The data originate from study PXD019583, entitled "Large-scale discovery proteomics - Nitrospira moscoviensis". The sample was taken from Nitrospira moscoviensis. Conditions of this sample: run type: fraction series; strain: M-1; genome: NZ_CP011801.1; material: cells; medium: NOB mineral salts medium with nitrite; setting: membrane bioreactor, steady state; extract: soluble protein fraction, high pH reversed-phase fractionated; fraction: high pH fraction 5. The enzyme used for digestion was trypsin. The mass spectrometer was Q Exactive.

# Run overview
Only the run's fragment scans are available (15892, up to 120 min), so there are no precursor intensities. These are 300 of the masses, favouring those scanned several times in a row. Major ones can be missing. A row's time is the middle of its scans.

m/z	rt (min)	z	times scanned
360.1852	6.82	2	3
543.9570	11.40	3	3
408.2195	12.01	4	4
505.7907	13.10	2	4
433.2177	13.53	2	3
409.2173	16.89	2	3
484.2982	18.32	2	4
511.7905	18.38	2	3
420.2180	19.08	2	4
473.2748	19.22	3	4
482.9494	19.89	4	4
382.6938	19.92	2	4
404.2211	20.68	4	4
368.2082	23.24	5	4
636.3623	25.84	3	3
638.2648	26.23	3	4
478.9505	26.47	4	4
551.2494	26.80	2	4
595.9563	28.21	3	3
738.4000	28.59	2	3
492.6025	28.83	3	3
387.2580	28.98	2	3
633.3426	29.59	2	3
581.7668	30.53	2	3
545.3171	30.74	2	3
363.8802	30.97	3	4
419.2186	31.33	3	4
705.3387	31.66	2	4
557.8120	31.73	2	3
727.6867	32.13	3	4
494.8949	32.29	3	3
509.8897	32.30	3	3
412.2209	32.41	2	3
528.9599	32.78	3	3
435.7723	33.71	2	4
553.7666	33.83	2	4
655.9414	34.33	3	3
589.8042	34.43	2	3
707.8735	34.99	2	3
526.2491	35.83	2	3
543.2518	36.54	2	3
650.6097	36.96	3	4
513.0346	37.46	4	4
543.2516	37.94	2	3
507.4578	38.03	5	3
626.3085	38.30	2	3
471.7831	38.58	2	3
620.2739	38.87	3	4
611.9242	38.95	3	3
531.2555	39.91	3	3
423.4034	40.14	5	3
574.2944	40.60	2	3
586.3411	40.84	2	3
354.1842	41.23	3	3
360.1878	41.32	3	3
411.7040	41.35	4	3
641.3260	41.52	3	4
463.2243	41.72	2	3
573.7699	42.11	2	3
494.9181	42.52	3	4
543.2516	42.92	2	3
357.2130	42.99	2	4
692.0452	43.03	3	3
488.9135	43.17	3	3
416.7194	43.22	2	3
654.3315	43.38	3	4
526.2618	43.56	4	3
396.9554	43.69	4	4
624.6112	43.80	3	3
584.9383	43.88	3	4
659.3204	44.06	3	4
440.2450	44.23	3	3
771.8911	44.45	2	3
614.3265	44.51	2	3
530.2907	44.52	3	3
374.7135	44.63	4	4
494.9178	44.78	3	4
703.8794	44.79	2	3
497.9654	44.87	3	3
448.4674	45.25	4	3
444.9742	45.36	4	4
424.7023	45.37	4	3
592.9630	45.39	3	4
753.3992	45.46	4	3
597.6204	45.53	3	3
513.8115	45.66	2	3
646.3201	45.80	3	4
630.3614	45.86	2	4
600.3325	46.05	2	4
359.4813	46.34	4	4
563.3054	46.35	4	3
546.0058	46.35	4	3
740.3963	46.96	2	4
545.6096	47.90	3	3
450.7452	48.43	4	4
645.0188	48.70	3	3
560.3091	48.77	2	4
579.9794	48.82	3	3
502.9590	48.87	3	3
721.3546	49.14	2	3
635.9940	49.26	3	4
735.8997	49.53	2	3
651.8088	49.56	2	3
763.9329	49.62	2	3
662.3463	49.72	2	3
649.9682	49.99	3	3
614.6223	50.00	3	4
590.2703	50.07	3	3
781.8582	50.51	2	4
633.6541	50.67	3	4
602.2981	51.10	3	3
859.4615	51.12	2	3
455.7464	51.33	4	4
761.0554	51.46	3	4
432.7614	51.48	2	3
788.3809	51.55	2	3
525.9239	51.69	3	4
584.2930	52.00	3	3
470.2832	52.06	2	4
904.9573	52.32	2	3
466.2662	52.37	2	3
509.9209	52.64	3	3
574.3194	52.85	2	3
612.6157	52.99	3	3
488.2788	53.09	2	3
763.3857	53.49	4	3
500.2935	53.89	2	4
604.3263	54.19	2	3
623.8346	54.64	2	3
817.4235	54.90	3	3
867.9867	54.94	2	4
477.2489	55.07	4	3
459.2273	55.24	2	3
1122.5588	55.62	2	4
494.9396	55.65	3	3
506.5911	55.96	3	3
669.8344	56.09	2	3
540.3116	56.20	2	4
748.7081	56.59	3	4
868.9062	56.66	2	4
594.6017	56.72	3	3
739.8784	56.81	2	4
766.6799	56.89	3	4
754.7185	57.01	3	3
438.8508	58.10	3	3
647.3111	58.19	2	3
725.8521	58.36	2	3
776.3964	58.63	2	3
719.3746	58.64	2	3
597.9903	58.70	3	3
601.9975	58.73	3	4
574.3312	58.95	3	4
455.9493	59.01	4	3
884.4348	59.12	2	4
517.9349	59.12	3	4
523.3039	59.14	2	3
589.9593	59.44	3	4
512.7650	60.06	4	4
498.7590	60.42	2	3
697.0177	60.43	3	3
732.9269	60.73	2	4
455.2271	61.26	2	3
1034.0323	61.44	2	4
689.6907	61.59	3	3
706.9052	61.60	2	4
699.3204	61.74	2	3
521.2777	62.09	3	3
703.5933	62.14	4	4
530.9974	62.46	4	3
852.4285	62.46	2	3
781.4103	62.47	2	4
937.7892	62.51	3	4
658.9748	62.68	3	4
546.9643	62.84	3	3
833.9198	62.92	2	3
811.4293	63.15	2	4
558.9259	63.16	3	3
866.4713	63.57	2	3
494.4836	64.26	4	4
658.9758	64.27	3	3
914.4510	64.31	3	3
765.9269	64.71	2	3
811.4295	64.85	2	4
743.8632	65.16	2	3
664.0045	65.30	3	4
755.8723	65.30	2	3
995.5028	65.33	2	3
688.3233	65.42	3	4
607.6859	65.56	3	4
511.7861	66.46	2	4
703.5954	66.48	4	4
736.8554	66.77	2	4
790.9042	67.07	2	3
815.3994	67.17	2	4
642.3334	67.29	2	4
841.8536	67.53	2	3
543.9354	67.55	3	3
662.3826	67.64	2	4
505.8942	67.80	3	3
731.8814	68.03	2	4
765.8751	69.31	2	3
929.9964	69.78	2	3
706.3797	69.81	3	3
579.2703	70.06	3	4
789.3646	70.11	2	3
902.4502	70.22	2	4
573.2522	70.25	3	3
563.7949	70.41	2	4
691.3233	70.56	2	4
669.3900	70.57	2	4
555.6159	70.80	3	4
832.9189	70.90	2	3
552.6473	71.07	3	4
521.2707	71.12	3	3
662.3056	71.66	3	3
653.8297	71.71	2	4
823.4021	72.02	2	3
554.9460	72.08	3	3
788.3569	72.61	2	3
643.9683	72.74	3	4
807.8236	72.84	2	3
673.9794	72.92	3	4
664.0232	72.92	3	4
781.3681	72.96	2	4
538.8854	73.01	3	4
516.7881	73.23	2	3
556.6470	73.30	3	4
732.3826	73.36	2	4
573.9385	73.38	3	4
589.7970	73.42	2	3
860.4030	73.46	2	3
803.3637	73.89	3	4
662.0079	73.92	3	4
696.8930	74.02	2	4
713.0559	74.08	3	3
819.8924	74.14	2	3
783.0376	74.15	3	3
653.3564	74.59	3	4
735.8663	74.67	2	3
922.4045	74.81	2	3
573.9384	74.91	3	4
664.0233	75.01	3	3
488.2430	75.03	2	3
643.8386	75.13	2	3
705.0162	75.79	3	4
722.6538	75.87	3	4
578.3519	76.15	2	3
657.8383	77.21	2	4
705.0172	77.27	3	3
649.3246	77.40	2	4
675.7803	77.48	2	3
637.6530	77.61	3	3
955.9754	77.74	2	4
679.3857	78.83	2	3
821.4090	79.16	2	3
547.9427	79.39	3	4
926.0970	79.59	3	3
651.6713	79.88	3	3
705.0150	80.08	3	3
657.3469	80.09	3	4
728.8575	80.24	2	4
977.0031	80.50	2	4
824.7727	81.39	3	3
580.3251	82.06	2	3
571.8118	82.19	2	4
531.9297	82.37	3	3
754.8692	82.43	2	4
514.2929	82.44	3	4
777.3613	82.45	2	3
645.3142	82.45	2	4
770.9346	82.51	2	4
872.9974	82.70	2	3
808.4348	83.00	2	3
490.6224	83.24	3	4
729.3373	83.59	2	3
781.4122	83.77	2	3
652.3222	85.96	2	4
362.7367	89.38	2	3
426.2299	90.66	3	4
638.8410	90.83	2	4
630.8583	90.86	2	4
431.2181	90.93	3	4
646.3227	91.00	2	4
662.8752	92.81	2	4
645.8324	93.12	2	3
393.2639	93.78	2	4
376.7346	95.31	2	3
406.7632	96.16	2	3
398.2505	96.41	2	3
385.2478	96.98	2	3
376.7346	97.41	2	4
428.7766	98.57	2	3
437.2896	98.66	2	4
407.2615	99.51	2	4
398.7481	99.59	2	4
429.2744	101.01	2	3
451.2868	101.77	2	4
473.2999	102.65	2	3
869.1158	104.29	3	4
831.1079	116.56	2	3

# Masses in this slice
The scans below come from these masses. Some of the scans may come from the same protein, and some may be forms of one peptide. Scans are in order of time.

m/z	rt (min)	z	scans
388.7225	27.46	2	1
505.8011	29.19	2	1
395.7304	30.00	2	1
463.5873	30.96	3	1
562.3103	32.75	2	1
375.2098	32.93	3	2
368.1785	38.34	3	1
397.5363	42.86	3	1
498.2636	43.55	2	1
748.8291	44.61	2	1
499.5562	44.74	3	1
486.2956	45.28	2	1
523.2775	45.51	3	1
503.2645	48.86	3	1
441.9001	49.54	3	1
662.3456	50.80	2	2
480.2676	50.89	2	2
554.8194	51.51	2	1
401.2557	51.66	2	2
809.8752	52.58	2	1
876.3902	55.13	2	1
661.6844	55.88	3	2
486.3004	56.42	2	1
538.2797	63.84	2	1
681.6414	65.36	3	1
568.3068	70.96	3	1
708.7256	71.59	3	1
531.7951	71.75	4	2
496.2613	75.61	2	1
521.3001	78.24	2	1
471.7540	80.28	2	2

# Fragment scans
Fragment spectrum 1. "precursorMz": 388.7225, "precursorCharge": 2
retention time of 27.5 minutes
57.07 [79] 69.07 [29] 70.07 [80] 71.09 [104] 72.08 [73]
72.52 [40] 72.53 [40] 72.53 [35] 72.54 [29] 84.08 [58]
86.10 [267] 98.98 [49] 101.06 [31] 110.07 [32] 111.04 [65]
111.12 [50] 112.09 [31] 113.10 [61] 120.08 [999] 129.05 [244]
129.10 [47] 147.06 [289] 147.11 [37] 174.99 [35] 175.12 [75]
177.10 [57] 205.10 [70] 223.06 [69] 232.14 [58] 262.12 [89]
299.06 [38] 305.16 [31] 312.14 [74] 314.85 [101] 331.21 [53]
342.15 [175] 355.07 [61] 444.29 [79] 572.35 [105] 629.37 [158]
Peptide call: FGGAIVGR
Posterior probability: 99%
Runners-up: -
Source protein: Coenzyme Q-binding protein COQ10 START domain-containing protein (NITMOv2_4138, A0A0K2GHU2)
Identified fragments: 175.12 [y1] | 232.14 [y2] | 331.21 [y3] | 444.29 [y4] | 572.35 [y6] | 629.37 [y7] | 205.10 [b2] | 262.12 [b3] | 177.10 [a2] | 72.08 [immonium V] | 86.10 [immonium L/I] | 112.09 [immonium R-NH3] | 120.08 [immonium F]

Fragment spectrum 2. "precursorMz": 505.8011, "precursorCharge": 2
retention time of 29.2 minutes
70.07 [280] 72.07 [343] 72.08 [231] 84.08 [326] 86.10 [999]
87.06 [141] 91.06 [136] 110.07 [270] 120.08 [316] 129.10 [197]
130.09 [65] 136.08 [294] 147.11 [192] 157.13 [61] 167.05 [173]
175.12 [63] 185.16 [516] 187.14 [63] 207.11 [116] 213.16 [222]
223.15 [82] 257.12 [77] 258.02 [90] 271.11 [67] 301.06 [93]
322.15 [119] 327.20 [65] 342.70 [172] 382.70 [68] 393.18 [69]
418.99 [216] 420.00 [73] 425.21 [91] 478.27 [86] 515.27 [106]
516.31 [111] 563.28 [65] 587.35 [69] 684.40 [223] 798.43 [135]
Peptide call: IVNPAGGAALK
Posterior probability: 99%
Runners-up: -
Source protein: PKD/Chitinase domain-containing protein (NITMOv2_3663, A0A0K2GGH1)
Identified fragments: 147.11 [y1] | 516.31 [y6] | 587.35 [y7] | 684.40 [y8] | 342.70 [y8(2+)] | 798.43 [y9] | 213.16 [b2] | 327.20 [b3] | 129.10 [y1-H2O] | 130.09 [y1-NH3] | 185.16 [a2] | 257.12 [int(AGGA)] | 70.07 [immonium P] | 72.08 [immonium V] | 84.08 [immonium K-NH3] | 86.10 [immonium L/I] | 87.06 [immonium N]

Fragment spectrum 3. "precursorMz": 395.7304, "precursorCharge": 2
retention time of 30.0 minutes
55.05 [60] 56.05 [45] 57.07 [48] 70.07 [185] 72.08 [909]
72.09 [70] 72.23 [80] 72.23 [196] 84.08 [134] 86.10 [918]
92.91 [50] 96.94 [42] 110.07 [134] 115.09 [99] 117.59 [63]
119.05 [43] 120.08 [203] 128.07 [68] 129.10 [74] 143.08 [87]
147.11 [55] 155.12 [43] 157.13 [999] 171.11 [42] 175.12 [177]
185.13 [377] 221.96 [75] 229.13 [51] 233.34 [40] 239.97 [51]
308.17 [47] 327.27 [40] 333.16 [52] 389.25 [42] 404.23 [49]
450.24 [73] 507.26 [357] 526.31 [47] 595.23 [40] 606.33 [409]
Peptide call: AIVGGFAR
Posterior probability: 98%
Runners-up: -
Source protein: Acetyl-coenzyme A carboxylase carboxyl transferase subunit alpha (accA, A0A0K2GBY5)
Identified fragments: 175.12 [y1] | 450.24 [y4] | 507.26 [y5] | 606.33 [y6] | 185.13 [b2] | 229.13 [y2-NH3] | 157.13 [a2] | 333.16 [int(GGFA)] | 72.08 [immonium V] | 86.10 [immonium L/I] | 120.08 [immonium F]

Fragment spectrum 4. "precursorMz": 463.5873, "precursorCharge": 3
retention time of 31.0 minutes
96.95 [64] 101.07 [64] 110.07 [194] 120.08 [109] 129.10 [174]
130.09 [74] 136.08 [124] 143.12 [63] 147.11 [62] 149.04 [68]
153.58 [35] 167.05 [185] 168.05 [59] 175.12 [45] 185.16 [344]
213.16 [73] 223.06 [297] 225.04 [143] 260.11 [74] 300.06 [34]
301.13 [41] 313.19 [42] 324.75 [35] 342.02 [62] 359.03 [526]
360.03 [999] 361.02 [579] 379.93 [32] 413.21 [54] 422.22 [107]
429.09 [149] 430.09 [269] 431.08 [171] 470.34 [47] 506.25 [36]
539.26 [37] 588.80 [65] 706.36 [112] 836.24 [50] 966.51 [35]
Peptide call: VLVAYHSLSGNTK
Posterior probability: 90%
Runners-up: -
Source protein: NAD(P)H:quinone oxidoreductase WrbA (wrbA, A0A0K2GHB0)
Identified fragments: 147.11 [y1] | 506.25 [y5] | 706.36 [y7] | 422.22 [y8(2+)] | 539.26 [y10(2+)] | 588.80 [y11(2+)] | 213.16 [b2] | 129.10 [y1-H2O] | 130.09 [y1-NH3] | 413.21 [y8-H2O(2+)] | 185.16 [a2] | 110.07 [immonium H] | 136.08 [immonium Y]

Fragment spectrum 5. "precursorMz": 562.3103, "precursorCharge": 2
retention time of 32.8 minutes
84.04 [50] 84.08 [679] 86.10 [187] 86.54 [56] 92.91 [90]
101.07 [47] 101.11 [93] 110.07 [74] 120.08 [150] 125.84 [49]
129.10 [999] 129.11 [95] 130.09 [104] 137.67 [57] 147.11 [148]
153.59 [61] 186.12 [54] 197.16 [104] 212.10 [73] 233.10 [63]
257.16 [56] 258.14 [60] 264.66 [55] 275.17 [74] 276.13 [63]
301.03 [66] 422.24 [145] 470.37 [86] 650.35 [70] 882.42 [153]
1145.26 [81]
Peptide call: KITMVEFQK
Posterior probability: 99%
Runners-up: -
Source protein: Band 7 domain-containing protein (NITMOv2_1147, A0A0K2G9F0)
Identified fragments: 147.11 [y1] | 275.17 [y2] | 422.24 [y3] | 650.35 [y5] | 129.10 [y1-H2O] | 130.09 [y1-NH3] | 257.16 [y2-H2O] | 258.14 [y2-NH3] | 101.11 [a1] | 84.04 [immonium E-H2O] | 84.08 [immonium K-NH3] | 86.10 [immonium L/I] | 101.07 [immonium Q] | 120.08 [immonium F]

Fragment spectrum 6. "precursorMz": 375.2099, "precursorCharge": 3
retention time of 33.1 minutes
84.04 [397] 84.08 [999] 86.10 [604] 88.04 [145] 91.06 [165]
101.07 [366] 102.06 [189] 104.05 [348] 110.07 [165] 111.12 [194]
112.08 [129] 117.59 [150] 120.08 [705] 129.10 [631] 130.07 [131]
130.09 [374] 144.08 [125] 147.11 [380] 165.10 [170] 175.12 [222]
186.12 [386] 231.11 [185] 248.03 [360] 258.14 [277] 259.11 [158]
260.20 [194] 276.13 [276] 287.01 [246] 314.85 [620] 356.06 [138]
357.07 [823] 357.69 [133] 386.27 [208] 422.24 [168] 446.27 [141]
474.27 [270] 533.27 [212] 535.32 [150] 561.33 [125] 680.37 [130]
Peptide call: KITMVEFQK
Posterior probability: 90%
Runners-up: -
Source protein: Band 7 domain-containing protein (NITMOv2_1147, A0A0K2G9F0)
Identified fragments: 147.11 [y1] | 422.24 [y3] | 474.27 [b4] | 129.10 [y1-H2O] | 130.09 [y1-NH3] | 258.14 [y2-NH3] | 533.27 [y4-H2O] | 84.04 [immonium E-H2O] | 84.08 [immonium K-NH3] | 86.10 [immonium L/I] | 101.07 [immonium Q] | 102.06 [immonium E] | 104.05 [immonium M] | 120.08 [immonium F]

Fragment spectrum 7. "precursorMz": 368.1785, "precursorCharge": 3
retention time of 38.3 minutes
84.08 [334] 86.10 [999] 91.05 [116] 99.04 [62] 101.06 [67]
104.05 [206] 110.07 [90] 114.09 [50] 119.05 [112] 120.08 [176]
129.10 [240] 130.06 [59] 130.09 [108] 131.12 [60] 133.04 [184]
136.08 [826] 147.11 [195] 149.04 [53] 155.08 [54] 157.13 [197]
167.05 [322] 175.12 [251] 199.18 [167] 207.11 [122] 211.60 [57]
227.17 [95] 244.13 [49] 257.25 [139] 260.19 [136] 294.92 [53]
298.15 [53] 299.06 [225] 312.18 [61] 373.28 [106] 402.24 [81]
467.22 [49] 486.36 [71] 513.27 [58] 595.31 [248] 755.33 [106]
Peptide call: YAIC[+57.0215]PWHR
Posterior probability: 98%
Runners-up: -
Source protein: Alpha,alpha-trehalose-phosphate synthase (UDP-forming) (NITMOv2_2494, A0A0K2GE99)
Identified fragments: 175.12 [y1] | 312.18 [y2] | 595.31 [y4] | 298.15 [y4(2+)] | 755.33 [y5] | 207.11 [a2] | 86.10 [immonium L/I] | 110.07 [immonium H] | 133.04 [immonium C(cam)] | 136.08 [immonium Y]

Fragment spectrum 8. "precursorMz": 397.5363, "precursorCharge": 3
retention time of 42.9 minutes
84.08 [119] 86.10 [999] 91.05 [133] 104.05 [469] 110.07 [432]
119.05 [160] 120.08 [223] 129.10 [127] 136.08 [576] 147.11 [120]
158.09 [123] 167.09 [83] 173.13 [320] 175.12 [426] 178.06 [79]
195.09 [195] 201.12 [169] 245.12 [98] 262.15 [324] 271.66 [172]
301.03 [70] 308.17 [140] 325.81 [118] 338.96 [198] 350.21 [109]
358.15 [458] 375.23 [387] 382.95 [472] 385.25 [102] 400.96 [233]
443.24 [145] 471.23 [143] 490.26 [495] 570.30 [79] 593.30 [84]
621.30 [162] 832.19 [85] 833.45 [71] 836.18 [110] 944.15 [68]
Peptide call: YGHLVMDLSR
Posterior probability: 99%
Runners-up: -
Source protein: Alkaline phosphatase synthesis transcriptional regulatory protein PhoP (phoP, A0A0K2GJF5)
Identified fragments: 175.12 [y1] | 262.15 [y2] | 375.23 [y3] | 490.26 [y4] | 621.30 [y5] | 833.45 [y7] | 358.15 [b3] | 471.23 [b4] | 570.30 [b5] | 158.09 [y1-NH3] | 245.12 [y2-NH3] | 443.24 [a4] | 167.09 [int(GH-CO)] | 173.13 [int(LS-CO)] | 195.09 [int(GH)] | 201.12 [int(LS)] | 308.17 [int(GHL)] | 350.21 [int(HLV)] | 86.10 [immonium L/I] | 104.05 [immonium M] | 110.07 [immonium H] | 136.08 [immonium Y]

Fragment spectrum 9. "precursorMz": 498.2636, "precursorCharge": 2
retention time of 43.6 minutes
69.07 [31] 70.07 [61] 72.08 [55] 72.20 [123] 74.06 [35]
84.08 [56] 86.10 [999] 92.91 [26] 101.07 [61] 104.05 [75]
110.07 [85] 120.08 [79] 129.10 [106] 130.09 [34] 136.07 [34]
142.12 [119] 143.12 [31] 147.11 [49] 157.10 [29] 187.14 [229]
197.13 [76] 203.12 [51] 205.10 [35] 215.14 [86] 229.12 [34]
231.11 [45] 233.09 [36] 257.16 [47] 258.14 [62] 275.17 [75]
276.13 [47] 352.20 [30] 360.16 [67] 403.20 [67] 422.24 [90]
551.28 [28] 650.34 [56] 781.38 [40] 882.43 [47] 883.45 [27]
Against scan 5, this peptide measures about 128.09 Da lighter. Shared peaks include scan 5's y1, y2, y3 and y5.
Peptide call: ITMVEFQK
Posterior probability: 99%
Runners-up: -
Source protein: Band 7 domain-containing protein (NITMOv2_1147, A0A0K2G9F0)
Identified fragments: 147.11 [y1] | 275.17 [y2] | 422.24 [y3] | 551.28 [y4] | 650.34 [y5] | 781.38 [y6] | 882.43 [y7] | 215.14 [b2] | 129.10 [y1-H2O] | 130.09 [y1-NH3] | 257.16 [y2-H2O] | 258.14 [y2-NH3] | 197.13 [b2-H2O] | 187.14 [a2] | 203.12 [int(MV-CO)] | 205.10 [int(TM-CO)] | 229.12 [int(VE)] | 231.11 [int(MV)] | 233.09 [int(TM)] | 276.13 [int(FQ)] | 360.16 [int(MVE)] | 72.08 [immonium V] | 74.06 [immonium T] | 84.08 [immonium K-NH3] | 86.10 [immonium L/I] | 101.07 [immonium Q] | 104.05 [immonium M] | 120.08 [immonium F]

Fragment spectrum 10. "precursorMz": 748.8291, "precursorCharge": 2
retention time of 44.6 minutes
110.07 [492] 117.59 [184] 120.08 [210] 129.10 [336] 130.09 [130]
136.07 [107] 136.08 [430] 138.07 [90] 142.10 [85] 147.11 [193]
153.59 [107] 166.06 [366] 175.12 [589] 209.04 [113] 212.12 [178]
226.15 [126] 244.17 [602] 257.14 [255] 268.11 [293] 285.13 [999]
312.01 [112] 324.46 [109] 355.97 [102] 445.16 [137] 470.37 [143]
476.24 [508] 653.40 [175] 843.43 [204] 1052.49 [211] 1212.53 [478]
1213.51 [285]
Peptide call: FHC[+57.0215]SNFIDSVDR
Posterior probability: 90%
Runners-up: -
Source protein: Alpha,alpha-trehalose-phosphate synthase (UDP-forming) (NITMOv2_2494, A0A0K2GE99)
Identified fragments: 175.12 [y1] | 476.24 [y4] | 1052.49 [y9] | 1212.53 [y10] | 285.13 [b2] | 445.16 [b3] | 257.14 [a2] | 110.07 [immonium H] | 120.08 [immonium F]

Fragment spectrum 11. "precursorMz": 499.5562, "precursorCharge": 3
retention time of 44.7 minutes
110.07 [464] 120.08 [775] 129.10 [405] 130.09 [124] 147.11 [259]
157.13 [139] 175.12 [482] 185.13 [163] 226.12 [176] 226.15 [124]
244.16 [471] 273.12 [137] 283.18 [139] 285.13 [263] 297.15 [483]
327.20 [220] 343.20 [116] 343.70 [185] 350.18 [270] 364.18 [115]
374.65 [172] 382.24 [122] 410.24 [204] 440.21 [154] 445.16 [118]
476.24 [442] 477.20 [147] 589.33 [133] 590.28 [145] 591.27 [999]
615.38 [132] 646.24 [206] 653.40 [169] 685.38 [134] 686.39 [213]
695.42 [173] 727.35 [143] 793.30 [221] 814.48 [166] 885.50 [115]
The same neutral mass as scan 10, at another charge and at about the same time. Recurring here: scan 10's b2, b3, y1 and y4.
Peptide call: FHC[+57.0215]SNFIDSVDR
Posterior probability: 99%
Runners-up: -
Source protein: Alpha,alpha-trehalose-phosphate synthase (UDP-forming) (NITMOv2_2494, A0A0K2GE99)
Identified fragments: 175.12 [y1] | 476.24 [y4] | 591.27 [y5] | 285.13 [b2] | 445.16 [b3] | 646.24 [b5] | 793.30 [b6] | 273.12 [y2-NH3] | 110.07 [immonium H] | 120.08 [immonium F]

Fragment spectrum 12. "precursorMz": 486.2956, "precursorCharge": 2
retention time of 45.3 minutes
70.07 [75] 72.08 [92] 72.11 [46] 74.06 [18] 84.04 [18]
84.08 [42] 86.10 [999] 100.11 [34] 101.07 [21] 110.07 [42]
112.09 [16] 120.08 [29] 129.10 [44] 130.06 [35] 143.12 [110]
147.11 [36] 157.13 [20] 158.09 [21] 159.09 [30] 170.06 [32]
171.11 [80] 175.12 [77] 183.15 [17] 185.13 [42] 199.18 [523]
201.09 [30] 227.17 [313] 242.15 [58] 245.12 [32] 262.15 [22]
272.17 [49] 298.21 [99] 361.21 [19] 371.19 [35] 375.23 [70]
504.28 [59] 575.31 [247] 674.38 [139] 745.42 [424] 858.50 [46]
Peptide call: LLAVAEISR
Posterior probability: 99%
Runners-up: -
Source protein: PKD/Chitinase domain-containing protein (NITMOv2_3663, A0A0K2GGH1)
Identified fragments: 175.12 [y1] | 262.15 [y2] | 375.23 [y3] | 504.28 [y4] | 575.31 [y5] | 674.38 [y6] | 745.42 [y7] | 858.50 [y8] | 227.17 [b2] | 298.21 [b3] | 158.09 [y1-NH3] | 245.12 [y2-NH3] | 199.18 [a2] | 143.12 [int(AV-CO)] | 157.13 [int(LA-CO)] | 171.11 [int(AV)] | 185.13 [int(LA)] | 201.09 [int(AE)] | 242.15 [int(AVA)] | 371.19 [int(AVAE)] | 72.08 [immonium V] | 84.04 [immonium E-H2O] | 86.10 [immonium L/I] | 112.09 [immonium R-NH3]

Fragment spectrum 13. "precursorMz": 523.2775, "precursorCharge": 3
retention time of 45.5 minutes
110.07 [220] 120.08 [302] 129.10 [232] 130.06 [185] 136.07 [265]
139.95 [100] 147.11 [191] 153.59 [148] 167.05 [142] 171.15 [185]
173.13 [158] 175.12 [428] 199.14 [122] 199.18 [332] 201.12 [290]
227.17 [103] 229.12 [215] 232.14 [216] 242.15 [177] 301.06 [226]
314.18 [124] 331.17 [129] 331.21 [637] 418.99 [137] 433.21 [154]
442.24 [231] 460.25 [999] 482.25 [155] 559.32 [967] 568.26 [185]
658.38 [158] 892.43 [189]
Peptide call: IIGHEMAGTVVEVGR
Posterior probability: 99%
Runners-up: -
Source protein: Threonine 3-dehydrogenase, NAD(P)-binding (tdh, A0A0K2GJ09)
Identified fragments: 175.12 [y1] | 232.14 [y2] | 331.21 [y3] | 460.25 [y4] | 559.32 [y5] | 658.38 [y6] | 227.17 [b2] | 314.18 [y3-NH3] | 442.24 [y4-H2O] | 892.43 [b9-H2O] | 199.18 [a2] | 171.15 [int(VV-CO)] | 173.13 [int(TV-CO)] | 199.14 [int(VV)] | 201.12 [int(TV)] | 229.12 [int(VE)] | 110.07 [immonium H]

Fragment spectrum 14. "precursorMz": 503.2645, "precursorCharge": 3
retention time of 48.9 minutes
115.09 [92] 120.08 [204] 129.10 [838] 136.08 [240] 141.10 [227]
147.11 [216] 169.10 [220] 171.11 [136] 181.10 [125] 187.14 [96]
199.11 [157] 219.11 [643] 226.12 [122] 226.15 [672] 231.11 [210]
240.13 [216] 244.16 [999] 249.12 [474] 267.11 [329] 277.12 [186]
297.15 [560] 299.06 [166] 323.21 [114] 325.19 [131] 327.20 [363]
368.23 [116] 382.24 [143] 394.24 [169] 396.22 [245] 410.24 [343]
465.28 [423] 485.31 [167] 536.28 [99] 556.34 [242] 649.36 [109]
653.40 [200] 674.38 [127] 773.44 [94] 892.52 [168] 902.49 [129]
Peptide call: YMPTIEVGKDGGLK
Posterior probability: 90%
Runners-up: -
Source protein: Rhamnogalacturonan lyase domain-containing protein (NITMOv2_3655, A0A0K2GHF5)
Identified fragments: 147.11 [y1] | 674.38 [y7] | 773.44 [y8] | 902.49 [y9] | 129.10 [y1-H2O] | 267.11 [a2] | 136.08 [immonium Y]
Likely co-fragmented peptide: EFLPKPAAPAGAIPK, 3+, precursor 502.96. Ions: 244.16 [y2] | 277.12 [b2] | 485.31 [y5] | 556.34 [y6] | 653.40 [y7] | 892.52 [y10]

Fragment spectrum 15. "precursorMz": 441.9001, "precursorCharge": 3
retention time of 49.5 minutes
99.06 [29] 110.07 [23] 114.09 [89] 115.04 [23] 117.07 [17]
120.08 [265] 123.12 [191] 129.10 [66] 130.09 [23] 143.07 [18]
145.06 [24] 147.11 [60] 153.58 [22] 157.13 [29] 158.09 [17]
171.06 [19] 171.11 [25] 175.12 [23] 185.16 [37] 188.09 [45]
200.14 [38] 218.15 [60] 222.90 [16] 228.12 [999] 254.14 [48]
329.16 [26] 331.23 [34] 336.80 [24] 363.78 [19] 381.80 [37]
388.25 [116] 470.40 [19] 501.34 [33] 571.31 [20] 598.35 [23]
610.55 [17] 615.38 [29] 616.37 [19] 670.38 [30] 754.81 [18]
Peptide call: GSTSATGFNIGLAK
Posterior probability: 99%
Runners-up: -
Source protein: Rhamnogalacturonan lyase domain-containing protein (NITMOv2_3655, A0A0K2GHF5)
Identified fragments: 147.11 [y1] | 218.15 [y2] | 331.23 [y3] | 388.25 [y4] | 501.34 [y5] | 615.38 [y6] | 145.06 [b2] | 129.10 [y1-H2O] | 130.09 [y1-NH3] | 200.14 [y2-H2O] | 598.35 [y6-NH3] | 117.07 [a2] | 120.08 [immonium F]

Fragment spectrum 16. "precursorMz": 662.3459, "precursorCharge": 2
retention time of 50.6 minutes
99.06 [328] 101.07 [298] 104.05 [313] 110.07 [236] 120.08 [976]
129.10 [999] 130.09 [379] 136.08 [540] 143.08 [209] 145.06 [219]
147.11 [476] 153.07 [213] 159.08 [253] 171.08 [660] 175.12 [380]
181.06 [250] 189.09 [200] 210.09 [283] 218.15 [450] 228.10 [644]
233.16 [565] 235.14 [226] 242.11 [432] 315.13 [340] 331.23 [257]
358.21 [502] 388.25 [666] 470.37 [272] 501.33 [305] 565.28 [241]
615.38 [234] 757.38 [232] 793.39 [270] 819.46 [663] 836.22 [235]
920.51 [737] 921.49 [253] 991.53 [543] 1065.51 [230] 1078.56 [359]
Same neutral mass as scan 15, at another charge. Shared peaks include that scan's b2, y1, y2, y3, y4, y5 and y6.
Peptide call: GSTSATGFNIGLAK
Posterior probability: 99%
Runners-up: -
Source protein: Rhamnogalacturonan lyase domain-containing protein (NITMOv2_3655, A0A0K2GHF5)
Identified fragments: 147.11 [y1] | 218.15 [y2] | 331.23 [y3] | 388.25 [y4] | 501.33 [y5] | 615.38 [y6] | 819.46 [y8] | 920.51 [y9] | 145.06 [b2] | 129.10 [y1-H2O] | 130.09 [y1-NH3] | 228.10 [b3-H2O] | 315.13 [b4-H2O] | 120.08 [immonium F]

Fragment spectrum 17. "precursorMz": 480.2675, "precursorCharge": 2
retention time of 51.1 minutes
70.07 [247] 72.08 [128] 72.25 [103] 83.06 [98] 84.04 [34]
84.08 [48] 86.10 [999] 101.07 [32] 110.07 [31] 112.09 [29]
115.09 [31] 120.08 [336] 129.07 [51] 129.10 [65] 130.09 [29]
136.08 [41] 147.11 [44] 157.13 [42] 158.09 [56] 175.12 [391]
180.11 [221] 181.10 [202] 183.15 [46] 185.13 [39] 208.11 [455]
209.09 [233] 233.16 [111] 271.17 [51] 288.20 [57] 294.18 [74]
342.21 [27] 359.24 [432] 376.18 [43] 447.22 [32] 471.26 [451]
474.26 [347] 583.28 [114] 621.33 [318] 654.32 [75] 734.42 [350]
Peptide call: QPLFDAIR
Posterior probability: 99%
Runners-up: -
Source protein: Putative RsbT co-antagonist protein rsbRA (NITMOv2_2687, A0A0K2GE18)
Identified fragments: 175.12 [y1] | 288.20 [y2] | 359.24 [y3] | 474.26 [y4] | 621.33 [y5] | 734.42 [y6] | 158.09 [y1-NH3] | 271.17 [y2-NH3] | 342.21 [y3-NH3] | 208.11 [b2-H2O] | 209.09 [b2-NH3] | 583.28 [b5-H2O] | 654.32 [b6-H2O] | 101.07 [a1] | 471.26 [precursor-H2O(2+)] | 157.13 [int(AI-CO)] | 185.13 [int(AI)] | 376.18 [int(LFD)] | 447.22 [int(LFDA)] | 70.07 [immonium P] | 84.04 [immonium Q-NH3] | 86.10 [immonium L/I] | 112.09 [immonium R-NH3] | 120.08 [immonium F]

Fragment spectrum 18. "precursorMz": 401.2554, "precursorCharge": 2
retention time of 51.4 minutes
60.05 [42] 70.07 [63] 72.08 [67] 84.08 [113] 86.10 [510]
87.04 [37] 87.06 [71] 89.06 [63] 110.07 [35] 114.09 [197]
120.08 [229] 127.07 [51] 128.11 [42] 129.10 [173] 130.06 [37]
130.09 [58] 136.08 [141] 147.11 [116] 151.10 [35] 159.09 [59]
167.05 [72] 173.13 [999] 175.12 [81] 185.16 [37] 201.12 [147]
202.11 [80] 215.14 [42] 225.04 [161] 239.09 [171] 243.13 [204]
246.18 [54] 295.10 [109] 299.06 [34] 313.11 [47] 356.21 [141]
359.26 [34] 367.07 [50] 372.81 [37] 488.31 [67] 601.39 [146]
Peptide call: SILELVK
Posterior probability: 99%
Runners-up: -
Source protein: Protein CbbQ (cbbQ, A0A0K2GIM7)
Identified fragments: 147.11 [y1] | 246.18 [y2] | 359.26 [y3] | 488.31 [y4] | 601.39 [y5] | 201.12 [b2] | 129.10 [y1-H2O] | 130.09 [y1-NH3] | 60.05 [a1] | 173.13 [a2] | 215.14 [int(LE-CO)] | 243.13 [int(LE)] | 356.21 [int(ILE)] | 72.08 [immonium V] | 84.08 [immonium K-NH3] | 86.10 [immonium L/I]

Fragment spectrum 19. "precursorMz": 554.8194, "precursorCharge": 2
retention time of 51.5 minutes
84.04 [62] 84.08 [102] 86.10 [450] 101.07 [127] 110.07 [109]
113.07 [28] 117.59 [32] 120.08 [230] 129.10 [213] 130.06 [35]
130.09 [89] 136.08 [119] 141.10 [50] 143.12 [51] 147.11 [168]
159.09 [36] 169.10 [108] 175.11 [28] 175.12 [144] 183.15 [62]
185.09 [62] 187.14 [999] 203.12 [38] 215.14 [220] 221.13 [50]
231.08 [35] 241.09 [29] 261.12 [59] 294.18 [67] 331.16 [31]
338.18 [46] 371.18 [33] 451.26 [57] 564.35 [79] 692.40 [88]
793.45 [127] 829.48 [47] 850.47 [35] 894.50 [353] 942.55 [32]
Peptide call: TLTTQLLYR
Posterior probability: 99%
Runners-up: -
Source protein: Putative Phosphatidylinositol alpha-mannosyltransferase (NITMOv2_3525, A0A0K2GH39)
Identified fragments: 175.12 [y1] | 338.18 [y2] | 451.26 [y3] | 564.35 [y4] | 692.40 [y5] | 793.45 [y6] | 894.50 [y7] | 215.14 [b2] | 187.14 [a2] | 331.16 [int(TTQ)] | 84.04 [immonium Q-NH3] | 86.10 [immonium L/I] | 101.07 [immonium Q] | 136.08 [immonium Y]

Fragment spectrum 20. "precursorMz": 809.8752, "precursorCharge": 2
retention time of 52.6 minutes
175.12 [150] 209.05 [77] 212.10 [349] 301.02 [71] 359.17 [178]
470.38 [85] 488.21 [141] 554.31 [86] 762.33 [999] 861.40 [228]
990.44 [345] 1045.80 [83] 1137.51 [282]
Peptide call: VGNPNFEVPC[+57.0215]C[+57.0215]AVR
Posterior probability: 90%
Runners-up: -
Source protein: Putative Rieske-type ferredoxin (NITMOv2_1742, A0A0K2GC21)
Identified fragments: 175.12 [y1] | 762.33 [y6] | 861.40 [y7] | 990.44 [y8] | 1137.51 [y9] | 212.10 [int(NP)] | 359.17 [int(PNF)] | 488.21 [int(PNFE)]

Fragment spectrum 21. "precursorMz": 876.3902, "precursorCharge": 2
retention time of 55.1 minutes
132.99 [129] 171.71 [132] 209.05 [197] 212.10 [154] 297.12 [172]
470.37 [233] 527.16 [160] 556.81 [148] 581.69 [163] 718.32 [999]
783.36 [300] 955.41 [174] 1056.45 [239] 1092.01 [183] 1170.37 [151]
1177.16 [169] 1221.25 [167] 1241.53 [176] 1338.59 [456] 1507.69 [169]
Peptide call: TTNPPNATGDGMAMAFR
Posterior probability: 90%
Runners-up: -
Source protein: L-aspartate oxidase (nadB, A0A0K2GI08)
Identified fragments: 783.36 [y7] | 955.41 [y9] | 1056.45 [y10] | 1241.53 [y12] | 1338.59 [y13] | 718.32 [y14(2+)] | 212.10 [int(NP)]

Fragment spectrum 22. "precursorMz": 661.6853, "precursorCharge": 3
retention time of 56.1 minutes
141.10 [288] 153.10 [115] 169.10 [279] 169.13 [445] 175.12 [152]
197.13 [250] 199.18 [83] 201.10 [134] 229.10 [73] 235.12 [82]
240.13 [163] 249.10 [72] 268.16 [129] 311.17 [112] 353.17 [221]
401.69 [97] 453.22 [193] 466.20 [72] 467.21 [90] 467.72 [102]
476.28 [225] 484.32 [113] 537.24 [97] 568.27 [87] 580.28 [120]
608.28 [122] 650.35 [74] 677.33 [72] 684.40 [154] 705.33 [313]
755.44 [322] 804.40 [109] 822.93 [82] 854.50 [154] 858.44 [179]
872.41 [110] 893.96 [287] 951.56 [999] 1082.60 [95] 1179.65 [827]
Peptide call: VPAAAEQHPMPVAAEVLRP
Posterior probability: 99%
Runners-up: -
Source protein: NADH-quinone oxidoreductase, membrane subunit M (nuoM, A0A0K2G7P2)
Identified fragments: 484.32 [y4] | 684.40 [y6] | 755.44 [y7] | 854.50 [y8] | 951.56 [y9] | 476.28 [y9(2+)] | 1082.60 [y10] | 1179.65 [y11] | 822.93 [y15(2+)] | 858.44 [y16(2+)] | 893.96 [y17(2+)] | 197.13 [b2] | 268.16 [b3] | 804.40 [b8] | 677.33 [b14-NH3(2+)] | 169.13 [a2] | 141.10 [int(PA-CO)] | 169.10 [int(PA)] | 201.10 [int(PM-CO)] | 229.10 [int(PM)] | 235.12 [int(HP)] | 240.13 [int(PAA)] | 311.17 [int(PAAA)] | 466.20 [int(AEQH)] | 568.27 [int(PAAAEQ)]

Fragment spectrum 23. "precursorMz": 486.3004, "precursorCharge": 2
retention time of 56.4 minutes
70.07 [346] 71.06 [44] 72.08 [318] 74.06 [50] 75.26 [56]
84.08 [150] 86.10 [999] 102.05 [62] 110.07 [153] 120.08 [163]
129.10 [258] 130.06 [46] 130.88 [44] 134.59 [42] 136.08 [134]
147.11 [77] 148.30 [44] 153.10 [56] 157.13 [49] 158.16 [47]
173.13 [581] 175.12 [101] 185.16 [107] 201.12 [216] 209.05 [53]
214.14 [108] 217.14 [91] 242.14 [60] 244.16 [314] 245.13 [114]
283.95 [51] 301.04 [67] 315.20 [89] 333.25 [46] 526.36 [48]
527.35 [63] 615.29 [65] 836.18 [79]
Peptide call: SLIMIVAPK
Posterior probability: 99%
Runners-up: -
Source protein: Translation initiation factor IF-3 (infC, A0A0K2G714)
Identified fragments: 147.11 [y1] | 244.16 [y2] | 315.20 [y3] | 527.35 [y5] | 201.12 [b2] | 129.10 [y1-H2O] | 173.13 [a2] | 217.14 [int(IM-CO)] | 245.13 [int(IM)] | 70.07 [immonium P] | 72.08 [immonium V] | 84.08 [immonium K-NH3] | 86.10 [immonium L/I]

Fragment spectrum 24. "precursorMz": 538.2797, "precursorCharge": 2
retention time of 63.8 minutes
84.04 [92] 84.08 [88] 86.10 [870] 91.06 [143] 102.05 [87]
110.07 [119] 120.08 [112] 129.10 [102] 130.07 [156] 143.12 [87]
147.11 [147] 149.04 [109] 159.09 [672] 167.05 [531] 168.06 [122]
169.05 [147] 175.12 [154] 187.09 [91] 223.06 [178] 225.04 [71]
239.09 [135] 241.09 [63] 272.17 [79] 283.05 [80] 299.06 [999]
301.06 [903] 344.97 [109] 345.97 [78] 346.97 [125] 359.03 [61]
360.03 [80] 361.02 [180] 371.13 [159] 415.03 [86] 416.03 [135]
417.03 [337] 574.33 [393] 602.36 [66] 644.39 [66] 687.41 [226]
Peptide call: DSWIGSLAAR
Posterior probability: 90%
Runners-up: -
Source protein: Putative Phosphatidylinositol alpha-mannosyltransferase (NITMOv2_3525, A0A0K2GH39)
Identified fragments: 175.12 [y1] | 574.33 [y6] | 687.41 [y7] | 371.13 [b3-H2O] | 86.10 [immonium L/I] | 159.09 [immonium W]

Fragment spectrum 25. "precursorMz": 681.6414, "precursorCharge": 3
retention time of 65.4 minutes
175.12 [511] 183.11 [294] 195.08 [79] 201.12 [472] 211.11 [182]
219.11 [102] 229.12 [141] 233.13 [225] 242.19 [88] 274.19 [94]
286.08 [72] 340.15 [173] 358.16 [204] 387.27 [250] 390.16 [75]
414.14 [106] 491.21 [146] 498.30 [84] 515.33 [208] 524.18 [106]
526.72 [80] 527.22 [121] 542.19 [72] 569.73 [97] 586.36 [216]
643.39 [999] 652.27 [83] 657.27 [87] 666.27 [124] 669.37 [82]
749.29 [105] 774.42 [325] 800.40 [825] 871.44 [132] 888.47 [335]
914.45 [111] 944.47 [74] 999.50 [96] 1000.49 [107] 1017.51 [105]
Peptide call: no confident match

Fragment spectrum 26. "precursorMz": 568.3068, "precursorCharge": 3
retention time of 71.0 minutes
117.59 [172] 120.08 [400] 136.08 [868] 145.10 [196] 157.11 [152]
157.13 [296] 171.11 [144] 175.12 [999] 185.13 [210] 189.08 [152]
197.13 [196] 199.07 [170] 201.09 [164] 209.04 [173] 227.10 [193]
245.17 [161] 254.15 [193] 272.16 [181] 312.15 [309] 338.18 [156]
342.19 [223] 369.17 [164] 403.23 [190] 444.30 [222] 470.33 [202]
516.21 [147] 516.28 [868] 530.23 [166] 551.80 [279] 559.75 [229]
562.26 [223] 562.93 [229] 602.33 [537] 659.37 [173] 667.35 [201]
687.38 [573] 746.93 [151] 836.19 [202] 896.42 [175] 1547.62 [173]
Peptide call: ESLGLTAPEFVDLRR
Posterior probability: 99%
Runners-up: -
Source protein: Band 7 domain-containing protein (NITMOv2_1147, A0A0K2G9F0)
Identified fragments: 175.12 [y1] | 444.30 [y3] | 403.23 [y6(2+)] | 516.28 [y8(2+)] | 551.80 [y9(2+)] | 602.33 [y10(2+)] | 687.38 [y12(2+)] | 157.11 [y1-H2O] | 199.07 [b2-H2O] | 312.15 [b3-H2O] | 369.17 [b4-H2O] | 189.08 [a2] | 171.11 [int(LG)] | 227.10 [int(PE)] | 120.08 [immonium F]

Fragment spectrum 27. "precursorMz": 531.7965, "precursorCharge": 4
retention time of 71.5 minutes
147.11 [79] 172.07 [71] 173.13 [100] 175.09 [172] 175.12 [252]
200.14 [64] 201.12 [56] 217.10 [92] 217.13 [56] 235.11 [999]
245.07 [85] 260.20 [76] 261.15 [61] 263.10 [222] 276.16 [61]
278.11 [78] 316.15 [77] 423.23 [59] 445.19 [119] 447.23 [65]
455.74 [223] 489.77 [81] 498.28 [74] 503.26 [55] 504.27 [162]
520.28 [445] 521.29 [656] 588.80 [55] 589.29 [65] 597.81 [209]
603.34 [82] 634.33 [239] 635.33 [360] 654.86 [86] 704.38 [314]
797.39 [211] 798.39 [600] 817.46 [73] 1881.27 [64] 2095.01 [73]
Peptide call: KRGPELDNIGNLLTVDEIK
Posterior probability: 90%
Runners-up: -
Source protein: Putative Monoheme cytochrome c (NITMOv2_0733, A0A0K2G8I5)
Identified fragments: 147.11 [y1] | 260.20 [y2] | 504.27 [y4] | 603.34 [y5] | 704.38 [y6] | 817.46 [y7] | 455.74 [b8(2+)] | 597.81 [b11(2+)] | 447.23 [b8-NH3(2+)] | 588.80 [b11-H2O(2+)] | 589.29 [b11-NH3(2+)] | 316.15 [int(TVD)] | 445.19 [int(TVDE)]
Likely co-fragmented peptide: DFYNPFTR, 2+, precursor 530.25. Ions: 175.12 [y1] | 263.10 [b2] | 276.16 [y2] | 423.23 [y3] | 520.28 [y4] | 634.33 [y5] | 797.39 [y6]

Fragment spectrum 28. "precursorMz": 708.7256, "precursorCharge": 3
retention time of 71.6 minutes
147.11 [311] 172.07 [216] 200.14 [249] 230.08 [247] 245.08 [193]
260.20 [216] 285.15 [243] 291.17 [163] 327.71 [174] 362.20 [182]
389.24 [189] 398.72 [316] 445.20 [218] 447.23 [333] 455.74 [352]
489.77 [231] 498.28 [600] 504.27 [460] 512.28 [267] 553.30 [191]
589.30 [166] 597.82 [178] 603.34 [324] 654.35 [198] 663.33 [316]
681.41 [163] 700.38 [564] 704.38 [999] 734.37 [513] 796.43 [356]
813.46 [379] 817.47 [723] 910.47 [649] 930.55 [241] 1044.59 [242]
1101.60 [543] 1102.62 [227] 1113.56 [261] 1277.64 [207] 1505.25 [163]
Same neutral mass as scan 27, at another charge and at about the same time. Recurring here: scan 27's b8(2+), b11(2+), y1, y2, y4, y5, y6 and y7.
Peptide call: KRGPELDNIGNLLTVDEIK
Posterior probability: 99%
Runners-up: -
Source protein: Putative Monoheme cytochrome c (NITMOv2_0733, A0A0K2G8I5)
Identified fragments: 147.11 [y1] | 260.20 [y2] | 389.24 [y3] | 504.27 [y4] | 603.34 [y5] | 704.38 [y6] | 817.47 [y7] | 930.55 [y8] | 1044.59 [y9] | 1101.60 [y10] | 681.41 [b6] | 796.43 [b7] | 398.72 [b7(2+)] | 910.47 [b8] | 455.74 [b8(2+)] | 512.28 [b9(2+)] | 597.82 [b11(2+)] | 654.35 [b12(2+)] | 447.23 [b8-NH3(2+)] | 589.30 [b11-NH3(2+)] | 172.07 [int(GN)] | 230.08 [int(DN)] | 245.08 [int(DE)] | 285.15 [int(NIG)] | 445.20 [int(TVDE)]

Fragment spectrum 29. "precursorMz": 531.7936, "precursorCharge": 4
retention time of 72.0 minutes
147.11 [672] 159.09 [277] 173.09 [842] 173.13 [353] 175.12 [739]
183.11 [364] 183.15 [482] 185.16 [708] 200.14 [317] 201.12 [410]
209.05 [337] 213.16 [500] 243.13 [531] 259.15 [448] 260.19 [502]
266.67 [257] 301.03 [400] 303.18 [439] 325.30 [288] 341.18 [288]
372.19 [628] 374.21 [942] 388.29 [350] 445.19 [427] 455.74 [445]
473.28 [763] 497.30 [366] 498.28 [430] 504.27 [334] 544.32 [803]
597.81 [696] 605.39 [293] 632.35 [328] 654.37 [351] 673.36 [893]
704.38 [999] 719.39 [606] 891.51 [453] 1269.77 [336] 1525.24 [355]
Same neutral mass as scan 28, at another charge and at about the same time. Shared peaks include that scan's b8(2+), b11(2+), y1, y2, y4 and y6.
Peptide call: KRGPELDNIGNLLTVDEIK
Posterior probability: 90%
Runners-up: -
Source protein: Putative Monoheme cytochrome c (NITMOv2_0733, A0A0K2G8I5)
Identified fragments: 147.11 [y1] | 260.19 [y2] | 504.27 [y4] | 704.38 [y6] | 455.74 [b8(2+)] | 597.81 [b11(2+)] | 654.37 [b12(2+)] | 445.19 [int(TVDE)]

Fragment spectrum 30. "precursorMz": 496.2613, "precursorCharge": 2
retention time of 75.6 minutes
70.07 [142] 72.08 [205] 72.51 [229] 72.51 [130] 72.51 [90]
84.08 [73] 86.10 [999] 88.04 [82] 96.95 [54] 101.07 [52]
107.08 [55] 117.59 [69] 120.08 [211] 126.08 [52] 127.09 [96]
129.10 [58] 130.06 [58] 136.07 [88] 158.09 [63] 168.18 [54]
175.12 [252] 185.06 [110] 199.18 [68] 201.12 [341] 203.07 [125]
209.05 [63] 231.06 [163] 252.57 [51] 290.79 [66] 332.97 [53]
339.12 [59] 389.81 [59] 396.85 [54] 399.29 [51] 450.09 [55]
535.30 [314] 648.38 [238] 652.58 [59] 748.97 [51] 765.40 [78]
Peptide call: DDLLNVFR
Posterior probability: 95%
Runners-up: -
Source protein: Putative Phosphatidylinositol alpha-mannosyltransferase (NITMOv2_3525, A0A0K2GH39)
Identified fragments: 175.12 [y1] | 535.30 [y4] | 648.38 [y5] | 231.06 [b2] | 158.09 [y1-NH3] | 88.04 [a1] | 203.07 [a2] | 72.08 [immonium V] | 86.10 [immonium L/I] | 120.08 [immonium F]

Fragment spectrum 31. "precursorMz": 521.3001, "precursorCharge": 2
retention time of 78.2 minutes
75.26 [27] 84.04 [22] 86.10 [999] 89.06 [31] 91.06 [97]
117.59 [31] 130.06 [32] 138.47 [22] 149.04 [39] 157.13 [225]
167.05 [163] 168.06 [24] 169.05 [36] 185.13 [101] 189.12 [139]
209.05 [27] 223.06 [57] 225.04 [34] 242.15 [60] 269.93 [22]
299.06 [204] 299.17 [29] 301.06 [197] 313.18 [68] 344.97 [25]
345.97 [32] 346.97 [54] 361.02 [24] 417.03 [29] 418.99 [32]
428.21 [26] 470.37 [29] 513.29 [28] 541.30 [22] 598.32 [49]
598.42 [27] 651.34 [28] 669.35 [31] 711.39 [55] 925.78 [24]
Peptide call: AIGAVEGLAALG
Posterior probability: 99%
Runners-up: -
Source protein: Acetyl-coenzyme A carboxylase carboxyl transferase subunit alpha (accA, A0A0K2GBY5)
Identified fragments: 189.12 [y2] | 185.13 [b2] | 242.15 [b3] | 313.18 [b4] | 541.30 [b6] | 598.32 [b7] | 711.39 [b8] | 157.13 [a2] | 84.04 [immonium E-H2O] | 86.10 [immonium L/I]

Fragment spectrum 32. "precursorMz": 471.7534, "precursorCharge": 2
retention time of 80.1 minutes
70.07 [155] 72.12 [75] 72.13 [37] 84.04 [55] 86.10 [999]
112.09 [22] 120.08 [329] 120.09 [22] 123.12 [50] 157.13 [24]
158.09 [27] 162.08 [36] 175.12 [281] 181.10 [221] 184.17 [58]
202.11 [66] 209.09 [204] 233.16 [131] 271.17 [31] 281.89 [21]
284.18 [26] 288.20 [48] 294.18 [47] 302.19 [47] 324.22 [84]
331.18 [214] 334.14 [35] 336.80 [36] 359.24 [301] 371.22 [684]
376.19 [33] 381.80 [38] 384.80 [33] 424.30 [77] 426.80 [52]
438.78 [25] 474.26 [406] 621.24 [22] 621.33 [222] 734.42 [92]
Against scan 17, this peptide measures about 17.03 Da lighter. Recurring here: that scan's y1, y2, y3, y4, y5 and y6.
Peptide call: [-17.0265]-QPLFDAIR
Posterior probability: 99%
Runners-up: -
Source protein: Putative RsbT co-antagonist protein rsbRA (NITMOv2_2687, A0A0K2GE18)
Identified fragments: 175.12 [y1] | 288.20 [y2] | 359.24 [y3] | 474.26 [y4] | 621.33 [y5] | 734.42 [y6] | 209.09 [b2] | 158.09 [y1-NH3] | 271.17 [y2-NH3] | 84.04 [a1] | 181.10 [a2] | 294.18 [a3] | 334.14 [int(FDA)] | 376.19 [int(LFD)] | 70.07 [immonium P] | 86.10 [immonium L/I] | 112.09 [immonium R-NH3] | 120.08 [immonium F]

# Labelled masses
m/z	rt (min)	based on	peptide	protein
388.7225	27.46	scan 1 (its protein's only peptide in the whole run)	FGGAIVGR	Coenzyme Q-binding protein COQ10 START domain-containing protein (A0A0K2GHU2) (rests on one peptide)
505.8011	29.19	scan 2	IVNPAGGAALK	PKD/Chitinase domain-containing protein (A0A0K2GGH1)
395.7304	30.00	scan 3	AIVGGFAR	accA
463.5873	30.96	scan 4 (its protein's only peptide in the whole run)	VLVAYHSLSGNTK	wrbA (rests on one peptide)
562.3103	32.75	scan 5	KITMVEFQK	Band 7 domain-containing protein (A0A0K2G9F0)
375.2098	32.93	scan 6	KITMVEFQK	Band 7 domain-containing protein (A0A0K2G9F0)
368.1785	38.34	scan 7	YAIC[+57.0215]PWHR	Alpha,alpha-trehalose-phosphate synthase (UDP-forming) (A0A0K2GE99)
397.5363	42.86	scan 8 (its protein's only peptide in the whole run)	YGHLVMDLSR	phoP (rests on one peptide)
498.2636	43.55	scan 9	ITMVEFQK	Band 7 domain-containing protein (A0A0K2G9F0)
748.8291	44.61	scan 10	FHC[+57.0215]SNFIDSVDR	Alpha,alpha-trehalose-phosphate synthase (UDP-forming) (A0A0K2GE99)
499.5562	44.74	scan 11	FHC[+57.0215]SNFIDSVDR	Alpha,alpha-trehalose-phosphate synthase (UDP-forming) (A0A0K2GE99)
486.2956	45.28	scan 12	LLAVAEISR	PKD/Chitinase domain-containing protein (A0A0K2GGH1)
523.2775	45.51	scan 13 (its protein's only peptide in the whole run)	IIGHEMAGTVVEVGR	tdh (rests on one peptide)
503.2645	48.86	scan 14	YMPTIEVGKDGGLK	Rhamnogalacturonan lyase domain-containing protein (A0A0K2GHF5)
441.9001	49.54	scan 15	GSTSATGFNIGLAK	Rhamnogalacturonan lyase domain-containing protein (A0A0K2GHF5)
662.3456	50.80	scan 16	GSTSATGFNIGLAK	Rhamnogalacturonan lyase domain-containing protein (A0A0K2GHF5)
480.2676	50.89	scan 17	QPLFDAIR	Putative RsbT co-antagonist protein rsbRA (A0A0K2GE18)
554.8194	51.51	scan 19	TLTTQLLYR	Putative Phosphatidylinositol alpha-mannosyltransferase (A0A0K2GH39)
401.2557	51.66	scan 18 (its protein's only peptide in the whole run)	SILELVK	cbbQ (rests on one peptide)
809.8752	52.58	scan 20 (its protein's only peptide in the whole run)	VGNPNFEVPC[+57.0215]C[+57.0215]AVR	Putative Rieske-type ferredoxin (A0A0K2GC21) (rests on one peptide)
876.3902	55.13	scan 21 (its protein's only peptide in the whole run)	TTNPPNATGDGMAMAFR	nadB (rests on one peptide)
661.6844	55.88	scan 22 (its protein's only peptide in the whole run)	VPAAAEQHPMPVAAEVLRP	nuoM (rests on one peptide)
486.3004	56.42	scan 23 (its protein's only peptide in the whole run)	SLIMIVAPK	infC (rests on one peptide)
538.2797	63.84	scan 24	DSWIGSLAAR	Putative Phosphatidylinositol alpha-mannosyltransferase (A0A0K2GH39)
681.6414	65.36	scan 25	unlabelled	-
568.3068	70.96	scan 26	ESLGLTAPEFVDLRR	Band 7 domain-containing protein (A0A0K2G9F0)
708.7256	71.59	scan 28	KRGPELDNIGNLLTVDEIK	Putative Monoheme cytochrome c (A0A0K2G8I5)
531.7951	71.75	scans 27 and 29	KRGPELDNIGNLLTVDEIK	Putative Monoheme cytochrome c (A0A0K2G8I5)
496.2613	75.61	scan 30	DDLLNVFR	Putative Phosphatidylinositol alpha-mannosyltransferase (A0A0K2GH39)
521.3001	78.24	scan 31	AIGAVEGLAALG	accA
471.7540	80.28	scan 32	[-17.0265]-QPLFDAIR	Putative RsbT co-antagonist protein rsbRA (A0A0K2GE18)

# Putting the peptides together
- Scans 2 and 12: 2 peptides of PKD/Chitinase domain-containing protein (NITMOv2_3663, A0A0K2GGH1). These scans cover residues 35-45 and 142-150 of its 371 residues.
- Scans 3 and 31: 2 peptides of Acetyl-coenzyme A carboxylase carboxyl transferase subunit alpha (accA, A0A0K2GBY5). These scans cover residues 95-102 and 310-321 of its 321 residues.
- Scans 5, 6, 9 and 26: 3 peptides of Band 7 domain-containing protein (NITMOv2_1147, A0A0K2G9F0). These scans cover residues 200-208 and 229-243 of its 278 residues.
- Scans 7, 10 and 11: 2 peptides of Alpha,alpha-trehalose-phosphate synthase (UDP-forming) (NITMOv2_2494, A0A0K2GE99). These scans cover residues 433-440 and 458-469 of its 749 residues.
- Scans 14, 15 and 16: 2 peptides of Rhamnogalacturonan lyase domain-containing protein (NITMOv2_3655, A0A0K2GHF5). These scans cover residues 71-84 and 156-169 of its 265 residues.
- Scans 19, 24 and 30: 3 peptides of Putative Phosphatidylinositol alpha-mannosyltransferase (NITMOv2_3525, A0A0K2GH39). These scans cover residues 90-99, 120-128 and 254-261 of its 371 residues.